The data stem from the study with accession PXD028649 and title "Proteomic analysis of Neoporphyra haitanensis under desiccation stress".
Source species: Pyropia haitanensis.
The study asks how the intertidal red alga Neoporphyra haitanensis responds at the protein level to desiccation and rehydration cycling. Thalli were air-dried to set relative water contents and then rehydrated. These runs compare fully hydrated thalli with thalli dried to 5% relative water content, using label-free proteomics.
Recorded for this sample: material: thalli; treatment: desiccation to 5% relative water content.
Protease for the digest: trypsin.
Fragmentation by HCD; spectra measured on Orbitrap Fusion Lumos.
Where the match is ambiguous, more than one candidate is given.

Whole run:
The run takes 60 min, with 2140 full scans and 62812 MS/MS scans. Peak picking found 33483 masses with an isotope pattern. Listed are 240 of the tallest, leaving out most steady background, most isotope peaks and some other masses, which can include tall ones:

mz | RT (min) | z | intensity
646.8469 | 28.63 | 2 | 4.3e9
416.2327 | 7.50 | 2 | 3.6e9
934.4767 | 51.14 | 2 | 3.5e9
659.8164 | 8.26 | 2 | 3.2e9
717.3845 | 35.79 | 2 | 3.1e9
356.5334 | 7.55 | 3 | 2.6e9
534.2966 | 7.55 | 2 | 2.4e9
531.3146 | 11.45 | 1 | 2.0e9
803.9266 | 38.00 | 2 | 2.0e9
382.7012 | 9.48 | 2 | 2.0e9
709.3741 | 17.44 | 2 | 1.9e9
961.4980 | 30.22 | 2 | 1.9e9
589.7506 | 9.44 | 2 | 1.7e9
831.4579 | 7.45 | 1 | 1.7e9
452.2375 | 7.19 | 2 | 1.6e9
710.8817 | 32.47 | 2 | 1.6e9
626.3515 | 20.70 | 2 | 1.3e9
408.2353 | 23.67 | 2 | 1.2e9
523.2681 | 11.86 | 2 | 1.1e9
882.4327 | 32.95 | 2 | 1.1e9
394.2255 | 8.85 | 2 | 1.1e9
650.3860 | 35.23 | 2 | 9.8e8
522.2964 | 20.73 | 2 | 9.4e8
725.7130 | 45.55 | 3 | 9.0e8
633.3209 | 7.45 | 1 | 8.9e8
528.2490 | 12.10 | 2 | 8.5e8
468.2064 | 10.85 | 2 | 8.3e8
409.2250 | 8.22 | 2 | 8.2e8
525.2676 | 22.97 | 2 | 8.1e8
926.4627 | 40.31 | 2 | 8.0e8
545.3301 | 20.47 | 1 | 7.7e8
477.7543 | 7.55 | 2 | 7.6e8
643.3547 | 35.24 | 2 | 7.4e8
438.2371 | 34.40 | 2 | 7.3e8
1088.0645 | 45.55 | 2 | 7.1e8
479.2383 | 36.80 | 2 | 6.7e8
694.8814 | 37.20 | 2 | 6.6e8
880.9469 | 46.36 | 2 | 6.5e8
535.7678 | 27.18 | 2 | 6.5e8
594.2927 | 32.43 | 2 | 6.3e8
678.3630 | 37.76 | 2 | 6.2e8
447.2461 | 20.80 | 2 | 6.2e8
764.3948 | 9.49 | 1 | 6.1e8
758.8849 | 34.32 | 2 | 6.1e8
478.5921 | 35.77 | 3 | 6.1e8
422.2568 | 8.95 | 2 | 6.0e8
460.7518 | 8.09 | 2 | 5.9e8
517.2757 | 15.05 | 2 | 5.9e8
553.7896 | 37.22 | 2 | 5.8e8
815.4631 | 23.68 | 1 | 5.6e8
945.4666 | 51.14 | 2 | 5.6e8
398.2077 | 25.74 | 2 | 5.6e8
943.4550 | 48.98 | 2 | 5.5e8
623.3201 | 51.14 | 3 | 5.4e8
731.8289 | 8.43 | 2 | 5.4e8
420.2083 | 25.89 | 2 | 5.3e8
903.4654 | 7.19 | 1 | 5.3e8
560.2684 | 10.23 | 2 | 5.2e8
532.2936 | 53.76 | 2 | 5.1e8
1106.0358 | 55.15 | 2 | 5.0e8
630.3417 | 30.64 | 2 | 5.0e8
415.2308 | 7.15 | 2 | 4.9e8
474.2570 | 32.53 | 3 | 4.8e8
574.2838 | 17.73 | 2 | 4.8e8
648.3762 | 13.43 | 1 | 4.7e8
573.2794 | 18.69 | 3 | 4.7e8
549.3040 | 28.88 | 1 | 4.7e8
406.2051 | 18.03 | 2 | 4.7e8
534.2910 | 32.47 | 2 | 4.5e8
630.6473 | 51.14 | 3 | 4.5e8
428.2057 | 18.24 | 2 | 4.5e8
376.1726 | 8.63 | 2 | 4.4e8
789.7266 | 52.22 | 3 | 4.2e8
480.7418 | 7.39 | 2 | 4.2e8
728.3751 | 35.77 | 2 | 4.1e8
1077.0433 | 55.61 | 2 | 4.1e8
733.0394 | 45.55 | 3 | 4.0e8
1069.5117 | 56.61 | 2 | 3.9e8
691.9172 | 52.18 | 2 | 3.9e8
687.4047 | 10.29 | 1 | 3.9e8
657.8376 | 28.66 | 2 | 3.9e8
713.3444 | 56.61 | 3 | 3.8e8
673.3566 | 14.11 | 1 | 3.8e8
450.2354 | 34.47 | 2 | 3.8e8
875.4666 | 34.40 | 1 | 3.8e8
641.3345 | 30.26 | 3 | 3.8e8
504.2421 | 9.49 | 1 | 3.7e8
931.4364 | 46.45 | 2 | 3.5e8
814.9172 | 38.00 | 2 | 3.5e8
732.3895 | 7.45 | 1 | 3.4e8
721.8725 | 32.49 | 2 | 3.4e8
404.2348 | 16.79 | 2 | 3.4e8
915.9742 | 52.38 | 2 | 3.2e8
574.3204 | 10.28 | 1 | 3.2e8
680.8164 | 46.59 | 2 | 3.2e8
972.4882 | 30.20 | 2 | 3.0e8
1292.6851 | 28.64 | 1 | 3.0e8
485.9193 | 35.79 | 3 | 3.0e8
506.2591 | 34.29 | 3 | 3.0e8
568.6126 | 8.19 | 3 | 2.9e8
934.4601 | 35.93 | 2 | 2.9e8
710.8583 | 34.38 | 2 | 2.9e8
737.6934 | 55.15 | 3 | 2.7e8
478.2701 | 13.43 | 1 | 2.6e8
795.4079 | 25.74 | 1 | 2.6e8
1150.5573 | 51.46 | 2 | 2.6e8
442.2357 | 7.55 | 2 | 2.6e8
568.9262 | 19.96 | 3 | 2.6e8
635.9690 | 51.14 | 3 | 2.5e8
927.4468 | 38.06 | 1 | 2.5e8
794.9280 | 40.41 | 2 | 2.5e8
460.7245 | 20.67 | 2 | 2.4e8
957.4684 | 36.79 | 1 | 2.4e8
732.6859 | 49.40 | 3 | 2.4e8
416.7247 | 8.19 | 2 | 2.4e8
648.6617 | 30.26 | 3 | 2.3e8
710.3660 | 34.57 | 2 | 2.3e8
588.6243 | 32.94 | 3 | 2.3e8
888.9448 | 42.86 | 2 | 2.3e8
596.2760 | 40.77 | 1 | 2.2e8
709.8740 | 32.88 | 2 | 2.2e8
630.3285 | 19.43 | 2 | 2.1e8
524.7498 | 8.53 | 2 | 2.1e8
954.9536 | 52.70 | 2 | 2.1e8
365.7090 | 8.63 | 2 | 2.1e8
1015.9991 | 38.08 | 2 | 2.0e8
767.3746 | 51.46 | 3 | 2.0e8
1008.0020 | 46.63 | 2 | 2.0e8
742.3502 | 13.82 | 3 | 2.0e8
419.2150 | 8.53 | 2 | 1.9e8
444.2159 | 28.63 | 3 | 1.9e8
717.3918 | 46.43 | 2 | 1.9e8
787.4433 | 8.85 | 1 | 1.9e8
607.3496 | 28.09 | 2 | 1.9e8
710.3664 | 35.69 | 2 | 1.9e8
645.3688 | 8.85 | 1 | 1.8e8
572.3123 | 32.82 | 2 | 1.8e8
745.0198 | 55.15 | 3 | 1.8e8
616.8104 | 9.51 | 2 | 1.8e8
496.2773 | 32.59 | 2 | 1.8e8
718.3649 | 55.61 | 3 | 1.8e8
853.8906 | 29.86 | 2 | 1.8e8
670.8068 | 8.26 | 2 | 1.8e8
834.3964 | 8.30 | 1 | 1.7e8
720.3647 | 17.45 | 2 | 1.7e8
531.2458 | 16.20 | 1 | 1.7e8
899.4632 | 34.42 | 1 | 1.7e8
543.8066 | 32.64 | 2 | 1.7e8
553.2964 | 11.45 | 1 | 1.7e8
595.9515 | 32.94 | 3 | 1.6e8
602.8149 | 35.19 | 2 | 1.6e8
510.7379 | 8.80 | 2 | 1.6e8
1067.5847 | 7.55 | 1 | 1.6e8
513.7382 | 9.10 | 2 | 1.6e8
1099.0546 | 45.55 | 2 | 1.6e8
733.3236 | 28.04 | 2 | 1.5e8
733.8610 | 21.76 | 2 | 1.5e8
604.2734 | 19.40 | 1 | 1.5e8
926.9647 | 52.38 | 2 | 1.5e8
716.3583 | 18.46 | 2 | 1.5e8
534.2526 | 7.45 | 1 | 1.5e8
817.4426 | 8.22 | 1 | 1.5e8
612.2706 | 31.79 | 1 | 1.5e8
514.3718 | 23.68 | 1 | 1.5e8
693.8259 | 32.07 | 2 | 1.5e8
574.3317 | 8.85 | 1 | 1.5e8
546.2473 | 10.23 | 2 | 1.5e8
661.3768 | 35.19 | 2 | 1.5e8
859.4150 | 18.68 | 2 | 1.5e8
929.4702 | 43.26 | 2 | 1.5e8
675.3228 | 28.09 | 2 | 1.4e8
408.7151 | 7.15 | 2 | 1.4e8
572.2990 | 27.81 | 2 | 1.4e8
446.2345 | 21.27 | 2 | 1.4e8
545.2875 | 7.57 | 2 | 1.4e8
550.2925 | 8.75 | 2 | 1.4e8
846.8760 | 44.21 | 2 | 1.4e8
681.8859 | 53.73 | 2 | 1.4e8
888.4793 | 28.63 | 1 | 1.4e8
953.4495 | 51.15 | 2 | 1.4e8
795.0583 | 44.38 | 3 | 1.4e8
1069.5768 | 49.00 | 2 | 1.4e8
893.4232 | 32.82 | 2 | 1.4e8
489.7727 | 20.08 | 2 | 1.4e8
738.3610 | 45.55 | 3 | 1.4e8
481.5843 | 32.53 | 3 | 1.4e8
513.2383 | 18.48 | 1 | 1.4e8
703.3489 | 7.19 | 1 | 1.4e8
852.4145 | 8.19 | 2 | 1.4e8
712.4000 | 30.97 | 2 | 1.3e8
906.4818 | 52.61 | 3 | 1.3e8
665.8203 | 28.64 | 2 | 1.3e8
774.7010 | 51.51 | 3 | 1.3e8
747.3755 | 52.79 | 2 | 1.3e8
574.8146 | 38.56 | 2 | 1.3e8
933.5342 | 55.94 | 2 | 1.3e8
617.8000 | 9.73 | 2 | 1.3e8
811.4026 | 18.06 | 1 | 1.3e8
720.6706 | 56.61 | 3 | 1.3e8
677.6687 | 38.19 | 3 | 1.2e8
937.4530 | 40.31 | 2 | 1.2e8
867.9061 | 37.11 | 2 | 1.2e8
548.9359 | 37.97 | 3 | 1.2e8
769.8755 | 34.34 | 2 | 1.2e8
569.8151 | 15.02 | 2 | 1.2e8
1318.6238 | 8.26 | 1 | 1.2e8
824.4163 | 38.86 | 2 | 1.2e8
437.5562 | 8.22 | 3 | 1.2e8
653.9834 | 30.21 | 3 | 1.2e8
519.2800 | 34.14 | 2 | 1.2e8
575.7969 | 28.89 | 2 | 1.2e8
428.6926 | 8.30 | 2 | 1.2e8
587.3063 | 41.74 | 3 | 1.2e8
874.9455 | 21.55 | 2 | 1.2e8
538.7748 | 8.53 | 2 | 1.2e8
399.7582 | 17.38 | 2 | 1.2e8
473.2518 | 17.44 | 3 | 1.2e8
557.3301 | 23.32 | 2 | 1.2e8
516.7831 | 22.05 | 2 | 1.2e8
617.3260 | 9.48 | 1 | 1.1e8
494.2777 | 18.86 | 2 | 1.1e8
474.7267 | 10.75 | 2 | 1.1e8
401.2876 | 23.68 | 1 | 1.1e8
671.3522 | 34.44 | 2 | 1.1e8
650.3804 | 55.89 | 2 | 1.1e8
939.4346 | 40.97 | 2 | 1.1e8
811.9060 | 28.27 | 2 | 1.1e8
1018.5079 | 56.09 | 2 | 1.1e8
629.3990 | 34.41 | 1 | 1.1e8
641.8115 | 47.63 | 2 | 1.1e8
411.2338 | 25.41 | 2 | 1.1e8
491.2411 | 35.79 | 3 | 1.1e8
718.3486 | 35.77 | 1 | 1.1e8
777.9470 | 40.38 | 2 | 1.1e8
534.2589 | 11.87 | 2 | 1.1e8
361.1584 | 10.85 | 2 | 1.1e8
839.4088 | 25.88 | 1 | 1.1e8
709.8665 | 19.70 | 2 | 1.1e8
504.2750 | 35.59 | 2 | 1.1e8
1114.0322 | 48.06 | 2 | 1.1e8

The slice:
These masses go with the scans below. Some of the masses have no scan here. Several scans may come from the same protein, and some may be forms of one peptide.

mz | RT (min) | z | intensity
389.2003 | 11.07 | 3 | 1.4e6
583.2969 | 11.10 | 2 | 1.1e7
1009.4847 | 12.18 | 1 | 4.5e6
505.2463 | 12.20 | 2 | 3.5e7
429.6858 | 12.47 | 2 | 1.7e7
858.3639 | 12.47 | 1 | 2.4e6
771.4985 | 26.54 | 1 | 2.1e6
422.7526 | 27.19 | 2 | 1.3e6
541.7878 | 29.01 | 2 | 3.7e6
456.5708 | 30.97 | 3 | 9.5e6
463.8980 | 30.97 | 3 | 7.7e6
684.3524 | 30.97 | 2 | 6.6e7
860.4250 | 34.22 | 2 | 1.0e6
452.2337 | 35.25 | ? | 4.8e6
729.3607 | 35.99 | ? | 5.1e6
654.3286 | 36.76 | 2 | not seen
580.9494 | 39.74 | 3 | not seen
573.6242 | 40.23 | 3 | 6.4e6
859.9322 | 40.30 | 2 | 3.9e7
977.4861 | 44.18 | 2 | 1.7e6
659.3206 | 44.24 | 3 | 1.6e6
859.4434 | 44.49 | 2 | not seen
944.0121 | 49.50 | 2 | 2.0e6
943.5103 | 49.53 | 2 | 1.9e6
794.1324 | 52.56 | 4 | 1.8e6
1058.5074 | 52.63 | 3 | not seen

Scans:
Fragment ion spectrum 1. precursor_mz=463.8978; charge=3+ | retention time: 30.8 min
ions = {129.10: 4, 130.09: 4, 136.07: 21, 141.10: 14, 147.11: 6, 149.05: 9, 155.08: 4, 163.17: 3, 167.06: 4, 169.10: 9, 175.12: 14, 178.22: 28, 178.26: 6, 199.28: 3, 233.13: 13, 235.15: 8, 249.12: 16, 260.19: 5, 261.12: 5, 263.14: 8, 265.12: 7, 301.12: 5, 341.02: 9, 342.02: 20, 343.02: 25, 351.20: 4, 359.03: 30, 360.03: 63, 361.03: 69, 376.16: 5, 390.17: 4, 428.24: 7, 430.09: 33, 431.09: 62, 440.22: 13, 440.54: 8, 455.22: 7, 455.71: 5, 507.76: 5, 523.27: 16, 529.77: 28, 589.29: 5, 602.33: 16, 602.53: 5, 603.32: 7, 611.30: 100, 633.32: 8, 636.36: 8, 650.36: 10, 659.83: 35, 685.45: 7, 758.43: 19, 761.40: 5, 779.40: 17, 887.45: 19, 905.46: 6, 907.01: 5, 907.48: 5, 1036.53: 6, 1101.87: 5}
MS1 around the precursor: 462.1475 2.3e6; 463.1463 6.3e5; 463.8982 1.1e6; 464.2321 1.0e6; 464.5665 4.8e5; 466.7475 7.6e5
Matched peaks:
175.12,y1
523.27,y4
636.36,y5
907.48,y8
529.77,y9++
611.30,y10++
659.83,y11++
440.22,y11+++
169.10,b2
141.10,a2
136.07,imm Y
Possible identities:
- APYEATVLYNAR with a sodium ion in place of a proton (+21.982 Da) (unlocalised) (confidence 0.90)
Protein: Uncharacterized protein (I4F81_008550, A0ACC3C7R5, Pyropia yezoensis)

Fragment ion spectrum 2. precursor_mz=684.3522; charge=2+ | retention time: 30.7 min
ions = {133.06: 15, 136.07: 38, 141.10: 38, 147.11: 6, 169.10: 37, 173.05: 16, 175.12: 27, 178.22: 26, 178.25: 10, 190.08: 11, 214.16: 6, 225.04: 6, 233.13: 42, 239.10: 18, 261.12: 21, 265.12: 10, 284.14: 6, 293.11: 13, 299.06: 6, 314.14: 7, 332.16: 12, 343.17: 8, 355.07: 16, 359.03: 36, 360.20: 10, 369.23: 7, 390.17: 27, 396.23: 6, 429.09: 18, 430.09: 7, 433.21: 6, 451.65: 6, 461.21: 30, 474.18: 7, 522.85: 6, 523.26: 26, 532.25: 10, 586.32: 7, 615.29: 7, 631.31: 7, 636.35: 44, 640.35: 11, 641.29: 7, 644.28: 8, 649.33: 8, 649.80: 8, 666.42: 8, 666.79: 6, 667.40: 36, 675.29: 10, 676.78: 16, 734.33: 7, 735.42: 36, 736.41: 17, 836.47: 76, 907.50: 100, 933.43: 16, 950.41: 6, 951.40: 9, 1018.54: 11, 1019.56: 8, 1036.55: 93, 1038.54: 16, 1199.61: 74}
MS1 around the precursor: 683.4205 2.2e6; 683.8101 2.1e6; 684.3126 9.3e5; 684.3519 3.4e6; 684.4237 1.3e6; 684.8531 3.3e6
Against scan 1, the neutral mass is about 21.98 Da lighter. Shared peaks include scan 1's b2, y1, y4, y5 and y8.
Matched peaks:
175.12,y1
360.20,y3
523.26,y4
636.35,y5
735.42,y6
836.47,y7
907.50,y8
1036.55,y9
1199.61,y10
169.10,b2
332.16,b3
461.21,b4
532.25,b5
343.17,y3-NH3
1018.54,y9-H2O
615.29,b6-H2O
141.10,a2
433.21,a4
233.13,internal PY-CO
261.12,internal PY
293.11,internal YE
390.17,internal PYE
136.07,imm Y
Possible identities:
- APYEATVLYNAR (confidence 0.99)
Protein: Uncharacterized protein (I4F81_008550, A0ACC3C7R5, Pyropia yezoensis)

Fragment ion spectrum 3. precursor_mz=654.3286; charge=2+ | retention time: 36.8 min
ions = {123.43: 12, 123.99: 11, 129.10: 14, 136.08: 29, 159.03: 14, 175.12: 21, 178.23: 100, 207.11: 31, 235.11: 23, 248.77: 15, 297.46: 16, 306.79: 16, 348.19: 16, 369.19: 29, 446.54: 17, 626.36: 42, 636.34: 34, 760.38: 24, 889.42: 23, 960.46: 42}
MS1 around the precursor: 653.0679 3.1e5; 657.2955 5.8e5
Matched peaks:
175.12,y1
760.38,y6
889.42,y7
960.46,y8
235.11,b2
348.19,b3
207.11,a2
136.08,imm Y
Possible identities:
- AYLAEIEEVDR (confidence 0.99)
Protein: Uncharacterized protein (I4F81_012101, A0ACC3CI63, Pyropia yezoensis)

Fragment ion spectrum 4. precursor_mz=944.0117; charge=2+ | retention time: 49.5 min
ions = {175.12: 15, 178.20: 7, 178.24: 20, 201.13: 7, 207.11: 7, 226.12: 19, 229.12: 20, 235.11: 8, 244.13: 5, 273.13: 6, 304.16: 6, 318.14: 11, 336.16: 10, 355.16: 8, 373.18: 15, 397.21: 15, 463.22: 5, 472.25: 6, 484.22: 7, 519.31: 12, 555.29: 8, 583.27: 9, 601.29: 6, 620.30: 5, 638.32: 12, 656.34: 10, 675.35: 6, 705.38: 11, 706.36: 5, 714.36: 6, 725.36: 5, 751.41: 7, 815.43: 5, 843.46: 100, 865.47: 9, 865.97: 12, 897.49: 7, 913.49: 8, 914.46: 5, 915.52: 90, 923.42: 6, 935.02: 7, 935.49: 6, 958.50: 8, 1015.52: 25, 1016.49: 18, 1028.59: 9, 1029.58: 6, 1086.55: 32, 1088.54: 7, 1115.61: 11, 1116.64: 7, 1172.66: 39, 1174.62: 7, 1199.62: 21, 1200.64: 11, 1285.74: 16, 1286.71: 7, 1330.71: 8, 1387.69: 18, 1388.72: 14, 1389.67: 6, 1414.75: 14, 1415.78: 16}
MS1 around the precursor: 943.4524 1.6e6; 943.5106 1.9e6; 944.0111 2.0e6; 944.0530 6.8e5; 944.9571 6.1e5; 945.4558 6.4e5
Matched peaks:
519.31,y5
705.38,y7
915.52,y9
1028.59,y10
1115.61,y11
1172.66,y12
1285.74,y13
1414.75,y14
244.13,b3
373.18,b4
601.29,b6
714.36,b7
897.49,y9-H2O
226.12,b3-H2O
355.16,b4-H2O
583.27,b6-H2O
Possible identities:
- GSVEVELGSIPLGESATIK at M+1 (confidence 0.99)
Protein: Uncharacterized protein (I4F81_007814, A0ACC3C6B8, Pyropia yezoensis)

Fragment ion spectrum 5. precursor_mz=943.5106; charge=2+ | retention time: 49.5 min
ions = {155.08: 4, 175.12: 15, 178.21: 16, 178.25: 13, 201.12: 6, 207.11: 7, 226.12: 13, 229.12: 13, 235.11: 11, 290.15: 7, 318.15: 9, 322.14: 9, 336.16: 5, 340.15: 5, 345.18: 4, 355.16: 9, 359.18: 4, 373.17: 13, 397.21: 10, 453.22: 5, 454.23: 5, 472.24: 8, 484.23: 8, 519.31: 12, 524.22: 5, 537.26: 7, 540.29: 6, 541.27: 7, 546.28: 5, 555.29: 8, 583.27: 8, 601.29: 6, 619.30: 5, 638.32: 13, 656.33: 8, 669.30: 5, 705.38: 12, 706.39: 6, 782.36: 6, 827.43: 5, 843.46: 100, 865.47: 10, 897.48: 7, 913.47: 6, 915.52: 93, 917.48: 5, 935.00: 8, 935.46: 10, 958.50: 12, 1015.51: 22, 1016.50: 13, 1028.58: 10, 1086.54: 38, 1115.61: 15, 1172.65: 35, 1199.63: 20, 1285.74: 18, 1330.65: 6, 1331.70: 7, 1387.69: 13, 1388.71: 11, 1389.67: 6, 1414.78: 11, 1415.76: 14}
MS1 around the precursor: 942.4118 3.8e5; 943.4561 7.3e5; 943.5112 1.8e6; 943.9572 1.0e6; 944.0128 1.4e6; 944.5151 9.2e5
Matched peaks:
519.31,y5
705.38,y7
915.52,y9
1028.58,y10
1115.61,y11
1172.65,y12
1285.74,y13
1414.78,y14
373.17,b4
472.24,b5
601.29,b6
226.12,b3-H2O
355.16,b4-H2O
454.23,b5-H2O
583.27,b6-H2O
935.00,precursor-NH3++
Possible identities:
- GSVEVELGSIPLGESATIK (confidence 0.99)
Protein: Uncharacterized protein (I4F81_007814, A0ACC3C6B8, Pyropia yezoensis)
Likely also present: YATYGMLAGDPSILEER/2 at m/z 943.45, with y1 175.12, b2 235.11, y7 843.46, y9 1015.51, y10 1086.54, y11 1199.63, y13 1387.69

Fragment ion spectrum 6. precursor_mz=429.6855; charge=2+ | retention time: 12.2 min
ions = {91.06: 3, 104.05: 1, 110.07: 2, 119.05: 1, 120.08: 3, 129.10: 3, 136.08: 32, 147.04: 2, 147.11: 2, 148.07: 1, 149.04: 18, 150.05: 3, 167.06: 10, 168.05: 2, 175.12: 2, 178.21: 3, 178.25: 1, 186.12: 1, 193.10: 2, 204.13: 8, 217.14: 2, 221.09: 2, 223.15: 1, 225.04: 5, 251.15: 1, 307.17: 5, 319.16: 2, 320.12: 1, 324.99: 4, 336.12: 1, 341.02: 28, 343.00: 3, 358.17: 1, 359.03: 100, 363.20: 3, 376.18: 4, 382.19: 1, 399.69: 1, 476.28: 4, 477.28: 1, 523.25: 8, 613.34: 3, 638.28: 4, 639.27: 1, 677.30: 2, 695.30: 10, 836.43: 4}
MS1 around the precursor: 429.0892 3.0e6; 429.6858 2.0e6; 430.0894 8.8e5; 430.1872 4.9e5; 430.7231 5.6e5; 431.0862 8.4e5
Matched peaks:
147.11,y1
204.13,y2
319.16,y3
376.18,y4
523.25,y5
638.28,y6
695.30,y7
221.09,b2
336.12,b3
129.10,y1-H2O
186.12,y2-H2O
358.17,y4-H2O
677.30,y7-H2O
193.10,a2
320.12,internal GDF
120.08,imm F
136.08,imm Y
Possible identities:
- YGDFGDGK (confidence 0.99)
Protein: Uncharacterized protein (I4F81_008550, A0ACC3C7R5, Pyropia yezoensis)

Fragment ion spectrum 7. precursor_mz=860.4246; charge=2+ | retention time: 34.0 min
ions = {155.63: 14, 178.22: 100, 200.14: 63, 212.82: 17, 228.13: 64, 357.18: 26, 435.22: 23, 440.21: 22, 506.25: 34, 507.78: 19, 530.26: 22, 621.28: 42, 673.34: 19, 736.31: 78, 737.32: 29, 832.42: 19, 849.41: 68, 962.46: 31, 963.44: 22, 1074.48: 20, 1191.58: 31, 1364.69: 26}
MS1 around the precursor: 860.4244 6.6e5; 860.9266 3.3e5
Matched peaks:
435.22,y4
506.25,y5
621.28,y6
736.31,y7
962.46,y9
1191.58,y11
228.13,b2
357.18,b3
673.34,y13-H2O++
440.21,b4-H2O
200.14,a2
Possible identities:
- NLETATQLLN[Deamidated]DASSNK (confidence 0.99)
Protein: ATP synthase epsilon chain, chloroplastic (atpE, M9PQX5, Pyropia haitanensis)

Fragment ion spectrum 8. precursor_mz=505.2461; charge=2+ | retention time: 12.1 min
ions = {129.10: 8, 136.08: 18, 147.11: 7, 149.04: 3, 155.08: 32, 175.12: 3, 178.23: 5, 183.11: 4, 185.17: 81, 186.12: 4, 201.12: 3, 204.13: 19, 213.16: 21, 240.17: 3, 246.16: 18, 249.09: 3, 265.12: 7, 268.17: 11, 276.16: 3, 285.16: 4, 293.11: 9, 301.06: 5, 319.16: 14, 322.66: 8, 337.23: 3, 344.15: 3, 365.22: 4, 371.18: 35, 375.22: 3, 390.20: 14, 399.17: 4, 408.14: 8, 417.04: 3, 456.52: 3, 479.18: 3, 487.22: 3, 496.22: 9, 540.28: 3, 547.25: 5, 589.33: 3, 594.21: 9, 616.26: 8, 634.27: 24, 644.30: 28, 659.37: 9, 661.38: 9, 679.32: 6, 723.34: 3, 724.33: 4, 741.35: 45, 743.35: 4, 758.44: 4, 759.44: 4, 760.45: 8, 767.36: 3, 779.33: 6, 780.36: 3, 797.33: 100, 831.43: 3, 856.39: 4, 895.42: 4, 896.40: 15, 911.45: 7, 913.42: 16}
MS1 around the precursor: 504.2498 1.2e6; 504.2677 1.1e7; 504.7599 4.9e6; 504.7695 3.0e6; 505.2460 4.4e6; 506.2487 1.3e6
Matched peaks:
147.11,y1
204.13,y2
319.16,y3
390.20,y4
634.27,y6
797.33,y7
399.17,y7++
896.40,y8
213.16,b2
129.10,y1-H2O
186.12,y2-H2O
487.22,y5-H2O
616.26,y6-H2O
779.33,y7-H2O
185.17,a2
265.12,internal YE-CO
293.11,internal YE
408.14,internal YED
479.18,internal YEDA
136.08,imm Y
Possible identities:
- LVYEDADGK (confidence 0.99)
Protein: Uncharacterized protein (I4F81_008550, A0ACC3C7R5, Pyropia yezoensis)

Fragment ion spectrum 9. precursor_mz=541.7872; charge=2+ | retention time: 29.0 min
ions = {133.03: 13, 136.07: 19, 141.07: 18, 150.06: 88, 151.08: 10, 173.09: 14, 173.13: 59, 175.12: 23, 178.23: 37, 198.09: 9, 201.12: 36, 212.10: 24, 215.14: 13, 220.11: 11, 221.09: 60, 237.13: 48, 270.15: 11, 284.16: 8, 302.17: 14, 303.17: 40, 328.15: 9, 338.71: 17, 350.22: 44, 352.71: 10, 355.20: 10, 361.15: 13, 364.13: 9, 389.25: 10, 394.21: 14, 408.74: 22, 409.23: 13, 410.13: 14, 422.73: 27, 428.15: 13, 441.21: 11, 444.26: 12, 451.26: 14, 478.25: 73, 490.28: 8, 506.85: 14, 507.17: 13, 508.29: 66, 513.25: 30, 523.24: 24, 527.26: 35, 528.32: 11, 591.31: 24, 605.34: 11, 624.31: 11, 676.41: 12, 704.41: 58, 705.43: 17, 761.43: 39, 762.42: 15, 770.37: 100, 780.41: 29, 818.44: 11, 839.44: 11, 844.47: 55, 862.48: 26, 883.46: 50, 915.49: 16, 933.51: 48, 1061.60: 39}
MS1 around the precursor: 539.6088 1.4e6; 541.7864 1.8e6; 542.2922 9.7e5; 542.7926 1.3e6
Matched peaks:
150.06,y1
221.09,y2
237.13,b2
350.22,b3
451.26,b4
508.29,b5
605.34,b6
303.17,b6++
704.41,b7
352.71,b7++
761.43,b8
862.48,b9
933.51,b10
361.15,y4-H2O
490.28,b5-H2O
844.47,b9-H2O
422.73,b9-H2O++
915.49,b10-H2O
676.41,a7
215.14,internal IT
355.20,internal TGPV
Possible identities:
- VHITGPVGTAM (confidence 0.99)
Protein: Uncharacterized protein (I4F81_008550, A0ACC3C7R5, Pyropia yezoensis)

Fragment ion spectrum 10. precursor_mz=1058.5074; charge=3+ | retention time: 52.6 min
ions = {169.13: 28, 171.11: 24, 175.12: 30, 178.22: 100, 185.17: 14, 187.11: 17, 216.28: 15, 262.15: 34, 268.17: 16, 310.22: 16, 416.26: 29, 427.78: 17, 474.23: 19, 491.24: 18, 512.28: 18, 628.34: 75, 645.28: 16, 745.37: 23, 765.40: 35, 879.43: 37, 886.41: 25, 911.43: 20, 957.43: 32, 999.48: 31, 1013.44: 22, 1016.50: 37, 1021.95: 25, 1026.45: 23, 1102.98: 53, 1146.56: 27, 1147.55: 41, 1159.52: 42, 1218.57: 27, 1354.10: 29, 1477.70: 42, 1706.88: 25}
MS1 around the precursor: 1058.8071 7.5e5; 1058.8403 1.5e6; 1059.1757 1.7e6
Matched peaks:
175.12,y1
416.26,y3
628.34,y5
765.40,y6
879.43,y7
1016.50,y8
1147.55,y9
957.43,y15++
1102.98,y17++
1159.52,y18++
171.11,b2
999.48,y8-NH3
Possible identities:
- LGVPTSSTLLYQTEFEEMMHNHPDQLR (confidence 0.90)
Protein: Uncharacterized protein (I4F81_008550, A0ACC3C7R5, Pyropia yezoensis)

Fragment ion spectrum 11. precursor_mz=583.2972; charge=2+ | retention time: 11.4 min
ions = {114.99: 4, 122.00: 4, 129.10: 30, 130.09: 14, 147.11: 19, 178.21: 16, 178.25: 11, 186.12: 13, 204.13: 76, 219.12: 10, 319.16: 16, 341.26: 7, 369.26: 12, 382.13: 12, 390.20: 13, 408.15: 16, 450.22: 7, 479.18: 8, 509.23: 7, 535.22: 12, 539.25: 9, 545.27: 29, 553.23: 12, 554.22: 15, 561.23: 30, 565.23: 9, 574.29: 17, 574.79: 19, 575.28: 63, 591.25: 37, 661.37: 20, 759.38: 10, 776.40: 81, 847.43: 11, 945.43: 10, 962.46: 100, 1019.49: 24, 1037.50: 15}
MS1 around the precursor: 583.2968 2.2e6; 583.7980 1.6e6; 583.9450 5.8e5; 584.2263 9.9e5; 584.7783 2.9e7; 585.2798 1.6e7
Compared with scan 8, the neutral mass is about 156.10 Da heavier. Shared peaks include scan 8's y1, y2, y3 and y4. Moved by the same mass: scan 8's b2 to 369.26 (b3 here).
Matched peaks:
147.11,y1
204.13,y2
319.16,y3
390.20,y4
369.26,b3
661.37,b5
776.40,b6
847.43,b7
962.46,b8
1019.49,b9
129.10,y1-H2O
130.09,y1-NH3
759.38,b6-NH3
945.43,b8-NH3
341.26,a3
574.29,precursor-H2O++
574.79,precursor-NH3++
479.18,internal YEDA
Possible identities:
- RLVYEDADGK (confidence 0.99)
Protein: Uncharacterized protein (I4F81_008550, A0ACC3C7R5, Pyropia yezoensis)

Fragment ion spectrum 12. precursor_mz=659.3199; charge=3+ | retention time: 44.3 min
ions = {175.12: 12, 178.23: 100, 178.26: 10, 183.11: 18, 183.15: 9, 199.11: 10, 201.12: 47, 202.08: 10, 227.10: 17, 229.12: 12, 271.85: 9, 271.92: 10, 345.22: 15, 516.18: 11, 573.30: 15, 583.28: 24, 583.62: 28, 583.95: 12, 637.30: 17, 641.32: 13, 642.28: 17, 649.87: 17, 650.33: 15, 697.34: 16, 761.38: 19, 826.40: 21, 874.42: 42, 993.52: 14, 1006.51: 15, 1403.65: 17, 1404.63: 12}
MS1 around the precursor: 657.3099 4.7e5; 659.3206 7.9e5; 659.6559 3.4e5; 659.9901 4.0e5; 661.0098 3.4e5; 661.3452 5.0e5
Matched peaks:
345.22,y3
573.30,y5
761.38,y14++
874.42,y16++
583.28,y16+++
229.12,b2
1403.65,b13
201.12,a2
Possible identities:
- EVPEELQGGPTPFPMPTK + a sodium ion in place of a proton (+21.982 Da) (site open) (confidence 0.40)
Protein: Uncharacterized protein (I4F81_010301, A0ACC3CC93, Pyropia yezoensis), if the peptide is right

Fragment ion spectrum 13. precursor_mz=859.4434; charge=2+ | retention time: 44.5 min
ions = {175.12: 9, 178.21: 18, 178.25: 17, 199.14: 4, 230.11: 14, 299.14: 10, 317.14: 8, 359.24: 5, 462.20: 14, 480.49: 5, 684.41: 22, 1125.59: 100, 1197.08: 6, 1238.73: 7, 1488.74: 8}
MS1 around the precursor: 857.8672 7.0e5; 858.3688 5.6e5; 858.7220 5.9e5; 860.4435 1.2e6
Matched peaks:
175.12,y1
359.24,y3
684.41,y6
1125.59,y11
1488.74,y14
230.11,b2
317.14,b3
299.14,b3-H2O
462.20,b4-H2O
Possible identities:
- TQSYIPASADIPDALR (confidence 0.90)
Protein: Uncharacterized protein (I4F81_011547, A0ACC3CG51, Pyropia yezoensis)

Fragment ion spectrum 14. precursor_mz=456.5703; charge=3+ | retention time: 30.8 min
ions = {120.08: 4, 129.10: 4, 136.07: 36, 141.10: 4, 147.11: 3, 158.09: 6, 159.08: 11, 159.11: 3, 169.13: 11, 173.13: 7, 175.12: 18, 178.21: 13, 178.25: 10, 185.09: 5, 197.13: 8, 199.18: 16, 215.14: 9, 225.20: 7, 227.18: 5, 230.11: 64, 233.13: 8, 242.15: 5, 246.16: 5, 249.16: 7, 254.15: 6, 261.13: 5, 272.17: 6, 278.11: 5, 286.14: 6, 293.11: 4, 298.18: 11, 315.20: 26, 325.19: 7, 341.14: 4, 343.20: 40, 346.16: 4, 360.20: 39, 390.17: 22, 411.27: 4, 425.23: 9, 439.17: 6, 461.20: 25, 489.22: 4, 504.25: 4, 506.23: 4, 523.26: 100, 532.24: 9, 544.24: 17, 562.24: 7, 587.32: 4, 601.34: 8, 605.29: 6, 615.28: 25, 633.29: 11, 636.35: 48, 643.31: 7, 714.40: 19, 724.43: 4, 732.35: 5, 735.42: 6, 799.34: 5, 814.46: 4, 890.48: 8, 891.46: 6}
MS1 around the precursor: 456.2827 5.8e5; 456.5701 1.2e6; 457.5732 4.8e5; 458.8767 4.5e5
Same neutral mass as scan 2, in a different charge state and at about the same time. Shared peaks include that scan's b4, b5, y1, y3, y4, y5 and y6.
Matched peaks:
175.12,y1
246.16,y2
360.20,y3
523.26,y4
636.35,y5
735.42,y6
461.20,b4
532.24,b5
633.29,b6
732.35,b7
158.09,y1-NH3
506.23,y4-NH3
890.48,y8-NH3
615.28,b6-H2O
141.10,a2
504.25,a5
605.29,a6
293.11,internal YE
390.17,internal PYE
136.07,imm Y
Possible identities:
- APYEATVLYNAR (confidence 0.99)
Protein: Uncharacterized protein (I4F81_008550, A0ACC3C7R5, Pyropia yezoensis)

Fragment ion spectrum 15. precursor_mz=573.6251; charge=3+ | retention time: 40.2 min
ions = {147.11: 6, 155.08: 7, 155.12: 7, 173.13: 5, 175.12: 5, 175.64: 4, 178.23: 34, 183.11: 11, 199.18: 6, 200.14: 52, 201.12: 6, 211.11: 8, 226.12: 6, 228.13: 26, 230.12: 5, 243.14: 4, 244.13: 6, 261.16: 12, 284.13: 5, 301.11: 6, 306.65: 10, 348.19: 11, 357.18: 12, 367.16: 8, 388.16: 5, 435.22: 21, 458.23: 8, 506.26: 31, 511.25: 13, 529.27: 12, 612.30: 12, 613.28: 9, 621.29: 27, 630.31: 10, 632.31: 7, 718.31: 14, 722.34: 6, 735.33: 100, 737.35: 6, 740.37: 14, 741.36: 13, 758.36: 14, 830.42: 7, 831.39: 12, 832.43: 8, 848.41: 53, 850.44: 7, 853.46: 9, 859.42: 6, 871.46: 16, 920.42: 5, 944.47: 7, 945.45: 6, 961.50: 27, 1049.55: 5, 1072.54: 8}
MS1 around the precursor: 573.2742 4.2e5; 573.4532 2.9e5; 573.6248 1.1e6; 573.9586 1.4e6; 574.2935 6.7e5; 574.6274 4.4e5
Against scan 7, this peptide measures about 0.98 Da lighter. Shared peaks include that scan's b2, b3, y4, y5 and y6. Moved by the same mass: that scan's y7 to 735.33, y9 to 961.50.
Matched peaks:
147.11,y1
261.16,y2
348.19,y3
435.22,y4
506.26,y5
621.29,y6
735.33,y7
848.41,y8
961.50,y9
228.13,b2
357.18,b3
458.23,b4
529.27,b5
630.31,b6
758.36,b7
871.46,b8
244.13,y2-NH3
718.31,y7-NH3
831.39,y8-NH3
944.47,y9-NH3
1072.54,y10-NH3
211.11,b2-NH3
511.25,b5-H2O
612.30,b6-H2O
613.28,b6-NH3
740.37,b7-H2O
853.46,b8-H2O
200.14,a2
Possible identities:
- NLETATQLLNDASSNK (confidence 0.99)
Protein: ATP synthase epsilon chain, chloroplastic (atpE, M9PQX5, Pyropia haitanensis)

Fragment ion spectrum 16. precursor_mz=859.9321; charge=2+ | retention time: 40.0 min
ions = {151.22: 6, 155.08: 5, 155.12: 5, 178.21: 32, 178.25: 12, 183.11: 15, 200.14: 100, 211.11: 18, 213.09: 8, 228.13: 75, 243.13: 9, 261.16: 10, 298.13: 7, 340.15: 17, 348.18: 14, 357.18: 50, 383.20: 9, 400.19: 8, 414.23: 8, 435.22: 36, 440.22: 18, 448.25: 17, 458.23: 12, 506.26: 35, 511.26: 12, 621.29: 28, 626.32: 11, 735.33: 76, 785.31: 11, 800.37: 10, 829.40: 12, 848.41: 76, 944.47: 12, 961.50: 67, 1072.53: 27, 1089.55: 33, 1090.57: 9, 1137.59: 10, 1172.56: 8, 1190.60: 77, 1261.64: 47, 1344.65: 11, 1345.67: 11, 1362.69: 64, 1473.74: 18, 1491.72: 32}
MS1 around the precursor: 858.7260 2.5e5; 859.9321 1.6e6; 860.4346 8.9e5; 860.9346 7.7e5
Same neutral mass as scan 15, in a different charge state and at about the same time. Shared peaks include that scan's y2, y3, y4, y5, y6, y7, y8 and y9.
Matched peaks:
261.16,y2
348.18,y3
435.22,y4
506.26,y5
621.29,y6
735.33,y7
848.41,y8
961.50,y9
1089.55,y10
1190.60,y11
1261.64,y12
1362.69,y13
1491.72,y14
228.13,b2
357.18,b3
458.23,b4
944.47,y9-NH3
1072.53,y10-NH3
1345.67,y13-NH3
1473.74,y14-H2O
211.11,b2-NH3
340.15,b3-NH3
440.22,b4-H2O
511.26,b5-H2O
200.14,a2
243.13,internal LE
Possible identities:
- NLETATQLLNDASSNK (confidence 0.99)
Protein: ATP synthase epsilon chain, chloroplastic (atpE, M9PQX5, Pyropia haitanensis)

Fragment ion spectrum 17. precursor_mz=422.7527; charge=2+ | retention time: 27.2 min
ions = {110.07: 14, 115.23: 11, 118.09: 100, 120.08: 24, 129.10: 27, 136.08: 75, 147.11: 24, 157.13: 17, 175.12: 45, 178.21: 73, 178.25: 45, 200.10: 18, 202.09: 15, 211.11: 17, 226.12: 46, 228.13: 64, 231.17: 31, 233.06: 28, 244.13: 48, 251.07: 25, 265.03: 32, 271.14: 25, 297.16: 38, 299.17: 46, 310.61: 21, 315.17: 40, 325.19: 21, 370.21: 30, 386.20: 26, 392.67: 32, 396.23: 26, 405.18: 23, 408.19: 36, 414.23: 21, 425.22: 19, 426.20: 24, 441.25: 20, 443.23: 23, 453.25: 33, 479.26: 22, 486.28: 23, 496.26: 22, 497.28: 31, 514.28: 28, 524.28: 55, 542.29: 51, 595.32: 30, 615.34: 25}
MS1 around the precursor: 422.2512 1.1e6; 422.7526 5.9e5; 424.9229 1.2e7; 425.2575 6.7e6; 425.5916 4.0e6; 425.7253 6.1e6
Matched peaks:
118.09,y1
231.17,y2
228.13,b2
299.17,b3
370.21,b4
542.29,b6
211.11,b2-NH3
453.25,b5-H2O
524.28,b6-H2O
595.32,b7-H2O
226.12,internal AAT-H2O
244.13,internal AAT
271.14,internal QAA
315.17,internal AATA
Possible identities:
- VQAATAAIV at M+1 (confidence 0.99)
Protein: ATP synthase epsilon chain, chloroplastic (atpE, M9PQX5, Pyropia haitanensis)

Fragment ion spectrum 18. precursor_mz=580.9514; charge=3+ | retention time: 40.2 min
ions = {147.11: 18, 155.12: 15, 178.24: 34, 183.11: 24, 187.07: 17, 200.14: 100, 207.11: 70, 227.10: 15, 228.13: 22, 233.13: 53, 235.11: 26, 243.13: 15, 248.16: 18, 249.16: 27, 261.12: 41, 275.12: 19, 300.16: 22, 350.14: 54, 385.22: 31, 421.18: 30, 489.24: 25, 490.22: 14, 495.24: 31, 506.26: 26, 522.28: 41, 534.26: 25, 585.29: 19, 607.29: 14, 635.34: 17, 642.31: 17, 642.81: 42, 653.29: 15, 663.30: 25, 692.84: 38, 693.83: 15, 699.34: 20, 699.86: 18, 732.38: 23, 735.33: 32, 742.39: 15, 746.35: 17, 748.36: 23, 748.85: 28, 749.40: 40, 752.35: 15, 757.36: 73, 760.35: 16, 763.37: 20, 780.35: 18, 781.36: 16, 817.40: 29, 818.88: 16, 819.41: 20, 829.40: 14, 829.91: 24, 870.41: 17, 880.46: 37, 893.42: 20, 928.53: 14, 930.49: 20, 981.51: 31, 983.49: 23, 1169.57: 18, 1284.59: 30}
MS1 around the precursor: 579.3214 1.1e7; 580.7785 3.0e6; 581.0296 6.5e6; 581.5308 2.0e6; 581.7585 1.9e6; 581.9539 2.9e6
Matched peaks:
147.11,y1
506.26,y5
870.41,y8
983.49,y9
642.31,y12++
692.84,y13++
757.36,y14++
228.13,b2
489.24,y5-NH3
748.36,y14-H2O++
748.85,y14-NH3++
200.14,a2
Possible identities:
- NLETATQLLNDASSNK, carrying a sodium ion in place of a proton (+21.982 Da) at an undetermined site (confidence 0.35)
Protein: ATP synthase epsilon chain, chloroplastic (atpE, M9PQX5, Pyropia haitanensis), if the peptide is right

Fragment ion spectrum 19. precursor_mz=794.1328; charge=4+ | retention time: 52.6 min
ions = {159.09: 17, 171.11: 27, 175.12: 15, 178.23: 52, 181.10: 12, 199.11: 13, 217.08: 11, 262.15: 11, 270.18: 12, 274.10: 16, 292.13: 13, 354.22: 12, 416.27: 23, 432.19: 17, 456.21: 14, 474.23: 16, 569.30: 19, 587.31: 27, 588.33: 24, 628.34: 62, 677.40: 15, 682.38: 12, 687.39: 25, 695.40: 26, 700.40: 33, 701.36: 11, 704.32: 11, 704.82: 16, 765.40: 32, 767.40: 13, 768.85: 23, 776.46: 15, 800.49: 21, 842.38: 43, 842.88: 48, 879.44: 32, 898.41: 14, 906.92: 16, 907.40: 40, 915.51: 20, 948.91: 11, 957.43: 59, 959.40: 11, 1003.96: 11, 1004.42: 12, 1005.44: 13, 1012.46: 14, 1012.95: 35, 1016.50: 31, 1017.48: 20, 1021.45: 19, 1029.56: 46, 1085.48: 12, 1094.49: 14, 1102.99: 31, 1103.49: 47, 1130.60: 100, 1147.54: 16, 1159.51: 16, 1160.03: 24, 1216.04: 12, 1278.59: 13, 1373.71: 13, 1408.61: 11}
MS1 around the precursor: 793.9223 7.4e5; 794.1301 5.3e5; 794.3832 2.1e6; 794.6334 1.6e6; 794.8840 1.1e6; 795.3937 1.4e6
Same neutral mass as scan 10, in a different charge state and at about the same time. Recurring here: that scan's y5, y6, y7, y8, y9, y15++, y17++ and y18++.
Matched peaks:
175.12,y1
416.27,y3
628.34,y5
765.40,y6
879.44,y7
1016.50,y8
1147.54,y9
1278.59,y10
704.32,y11++
768.85,y12++
842.38,y13++
957.43,y15++
1021.45,y16++
1102.99,y17++
1159.51,y18++
1216.04,y19++
171.11,b2
270.18,b3
948.91,y15-NH3++
1012.46,y16-H2O++
587.31,internal PTSSTL
704.82,y11++ 13C
842.88,y13++ 13C
1103.49,y17++ 13C
Possible identities:
- LGVPTSSTLLYQTEFEEMMHNHPDQLR (confidence 0.99)
Protein: Uncharacterized protein (I4F81_008550, A0ACC3C7R5, Pyropia yezoensis)

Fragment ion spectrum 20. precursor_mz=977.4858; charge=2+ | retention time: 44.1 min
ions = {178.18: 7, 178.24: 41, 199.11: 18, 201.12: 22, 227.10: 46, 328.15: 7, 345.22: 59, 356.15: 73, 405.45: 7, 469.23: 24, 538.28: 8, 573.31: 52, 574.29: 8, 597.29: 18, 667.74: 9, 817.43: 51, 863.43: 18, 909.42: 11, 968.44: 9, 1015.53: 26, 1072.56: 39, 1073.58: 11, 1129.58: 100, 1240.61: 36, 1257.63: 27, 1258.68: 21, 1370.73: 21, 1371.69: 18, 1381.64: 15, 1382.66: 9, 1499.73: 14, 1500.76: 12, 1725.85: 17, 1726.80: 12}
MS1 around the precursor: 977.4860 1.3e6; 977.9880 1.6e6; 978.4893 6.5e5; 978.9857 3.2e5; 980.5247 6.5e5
Matched peaks:
345.22,y3
573.31,y5
817.43,y7
1015.53,y9
1072.56,y10
1129.58,y11
1257.63,y12
1370.73,y13
1725.85,y16
863.43,y16++
1240.61,y12-NH3
201.12,a2
199.11,internal PT
227.10,internal PE
356.15,internal PEE
469.23,internal PEEL
597.29,internal PEELQ
Possible identities:
- EVPEELQGGPTPFPMPTK (confidence 0.99)
Protein: Uncharacterized protein (I4F81_010301, A0ACC3CC93, Pyropia yezoensis)

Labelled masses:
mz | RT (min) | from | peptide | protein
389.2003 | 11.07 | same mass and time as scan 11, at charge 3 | RLVYEDADGK | Uncharacterized protein (A0ACC3C7R5)
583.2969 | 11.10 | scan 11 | RLVYEDADGK | Uncharacterized protein (A0ACC3C7R5)
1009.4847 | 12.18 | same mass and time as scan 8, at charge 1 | LVYEDADGK | Uncharacterized protein (A0ACC3C7R5)
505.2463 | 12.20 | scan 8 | LVYEDADGK | Uncharacterized protein (A0ACC3C7R5)
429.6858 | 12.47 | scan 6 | YGDFGDGK | Uncharacterized protein (A0ACC3C7R5)
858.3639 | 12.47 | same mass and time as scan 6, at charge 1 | YGDFGDGK | Uncharacterized protein (A0ACC3C7R5)
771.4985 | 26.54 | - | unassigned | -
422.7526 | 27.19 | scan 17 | VQAATAAIV at M+1 | atpE
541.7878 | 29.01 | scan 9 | VHITGPVGTAM | Uncharacterized protein (A0ACC3C7R5)
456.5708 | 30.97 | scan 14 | APYEATVLYNAR | Uncharacterized protein (A0ACC3C7R5)
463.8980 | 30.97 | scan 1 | APYEATVLYNAR and a sodium ion in place of a proton (+21.982 Da), position not fixed by the fragments | Uncharacterized protein (A0ACC3C7R5)
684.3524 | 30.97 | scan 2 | APYEATVLYNAR | Uncharacterized protein (A0ACC3C7R5)
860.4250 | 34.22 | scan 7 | NLETATQLLN[Deamidated]DASSNK | atpE
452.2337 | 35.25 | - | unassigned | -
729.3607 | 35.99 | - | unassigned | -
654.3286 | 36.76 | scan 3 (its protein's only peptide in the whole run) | AYLAEIEEVDR | Uncharacterized protein (A0ACC3CI63) (rests on one peptide)
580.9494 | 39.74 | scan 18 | NLETATQLLNDASSNK + a sodium ion in place of a proton (+21.982 Da) (site open) (only a guess) | atpE, if the peptide is right
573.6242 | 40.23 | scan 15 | NLETATQLLNDASSNK | atpE
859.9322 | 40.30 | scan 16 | NLETATQLLNDASSNK | atpE
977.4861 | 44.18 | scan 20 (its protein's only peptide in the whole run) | EVPEELQGGPTPFPMPTK | Uncharacterized protein (A0ACC3CC93) (rests on one peptide)
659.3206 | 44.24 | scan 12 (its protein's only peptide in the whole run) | EVPEELQGGPTPFPMPTK, carrying a sodium ion in place of a proton (+21.982 Da) at an undetermined site (only a guess) | Uncharacterized protein (A0ACC3CC93), if the peptide is right (rests on one peptide)
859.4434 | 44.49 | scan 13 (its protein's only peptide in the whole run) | TQSYIPASADIPDALR | Uncharacterized protein (A0ACC3CG51) (rests on one peptide)
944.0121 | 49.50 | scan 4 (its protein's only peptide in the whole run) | GSVEVELGSIPLGESATIK at M+1 | Uncharacterized protein (A0ACC3C6B8) (rests on one peptide)
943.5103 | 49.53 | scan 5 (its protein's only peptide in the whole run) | GSVEVELGSIPLGESATIK | Uncharacterized protein (A0ACC3C6B8) (rests on one peptide)
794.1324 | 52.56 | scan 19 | LGVPTSSTLLYQTEFEEMMHNHPDQLR | Uncharacterized protein (A0ACC3C7R5)
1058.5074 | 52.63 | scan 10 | LGVPTSSTLLYQTEFEEMMHNHPDQLR | Uncharacterized protein (A0ACC3C7R5)

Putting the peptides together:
- Scans 1, 2, 6, 8, 9, 10, 11, 14 and 19: 6 peptides of Uncharacterized protein (I4F81_008550, A0ACC3C7R5, Pyropia yezoensis). These scans cover residues 69-80, 135-142, 150-159, 178-188 and 235-261 of its 348 residues.
- Scans 7, 15, 16 and 17: 2 peptides of ATP synthase epsilon chain, chloroplastic (atpE, M9PQX5, Pyropia haitanensis). These scans cover residues 95-110 and 126-134 of its 134 residues. Scan 18 may belong here too.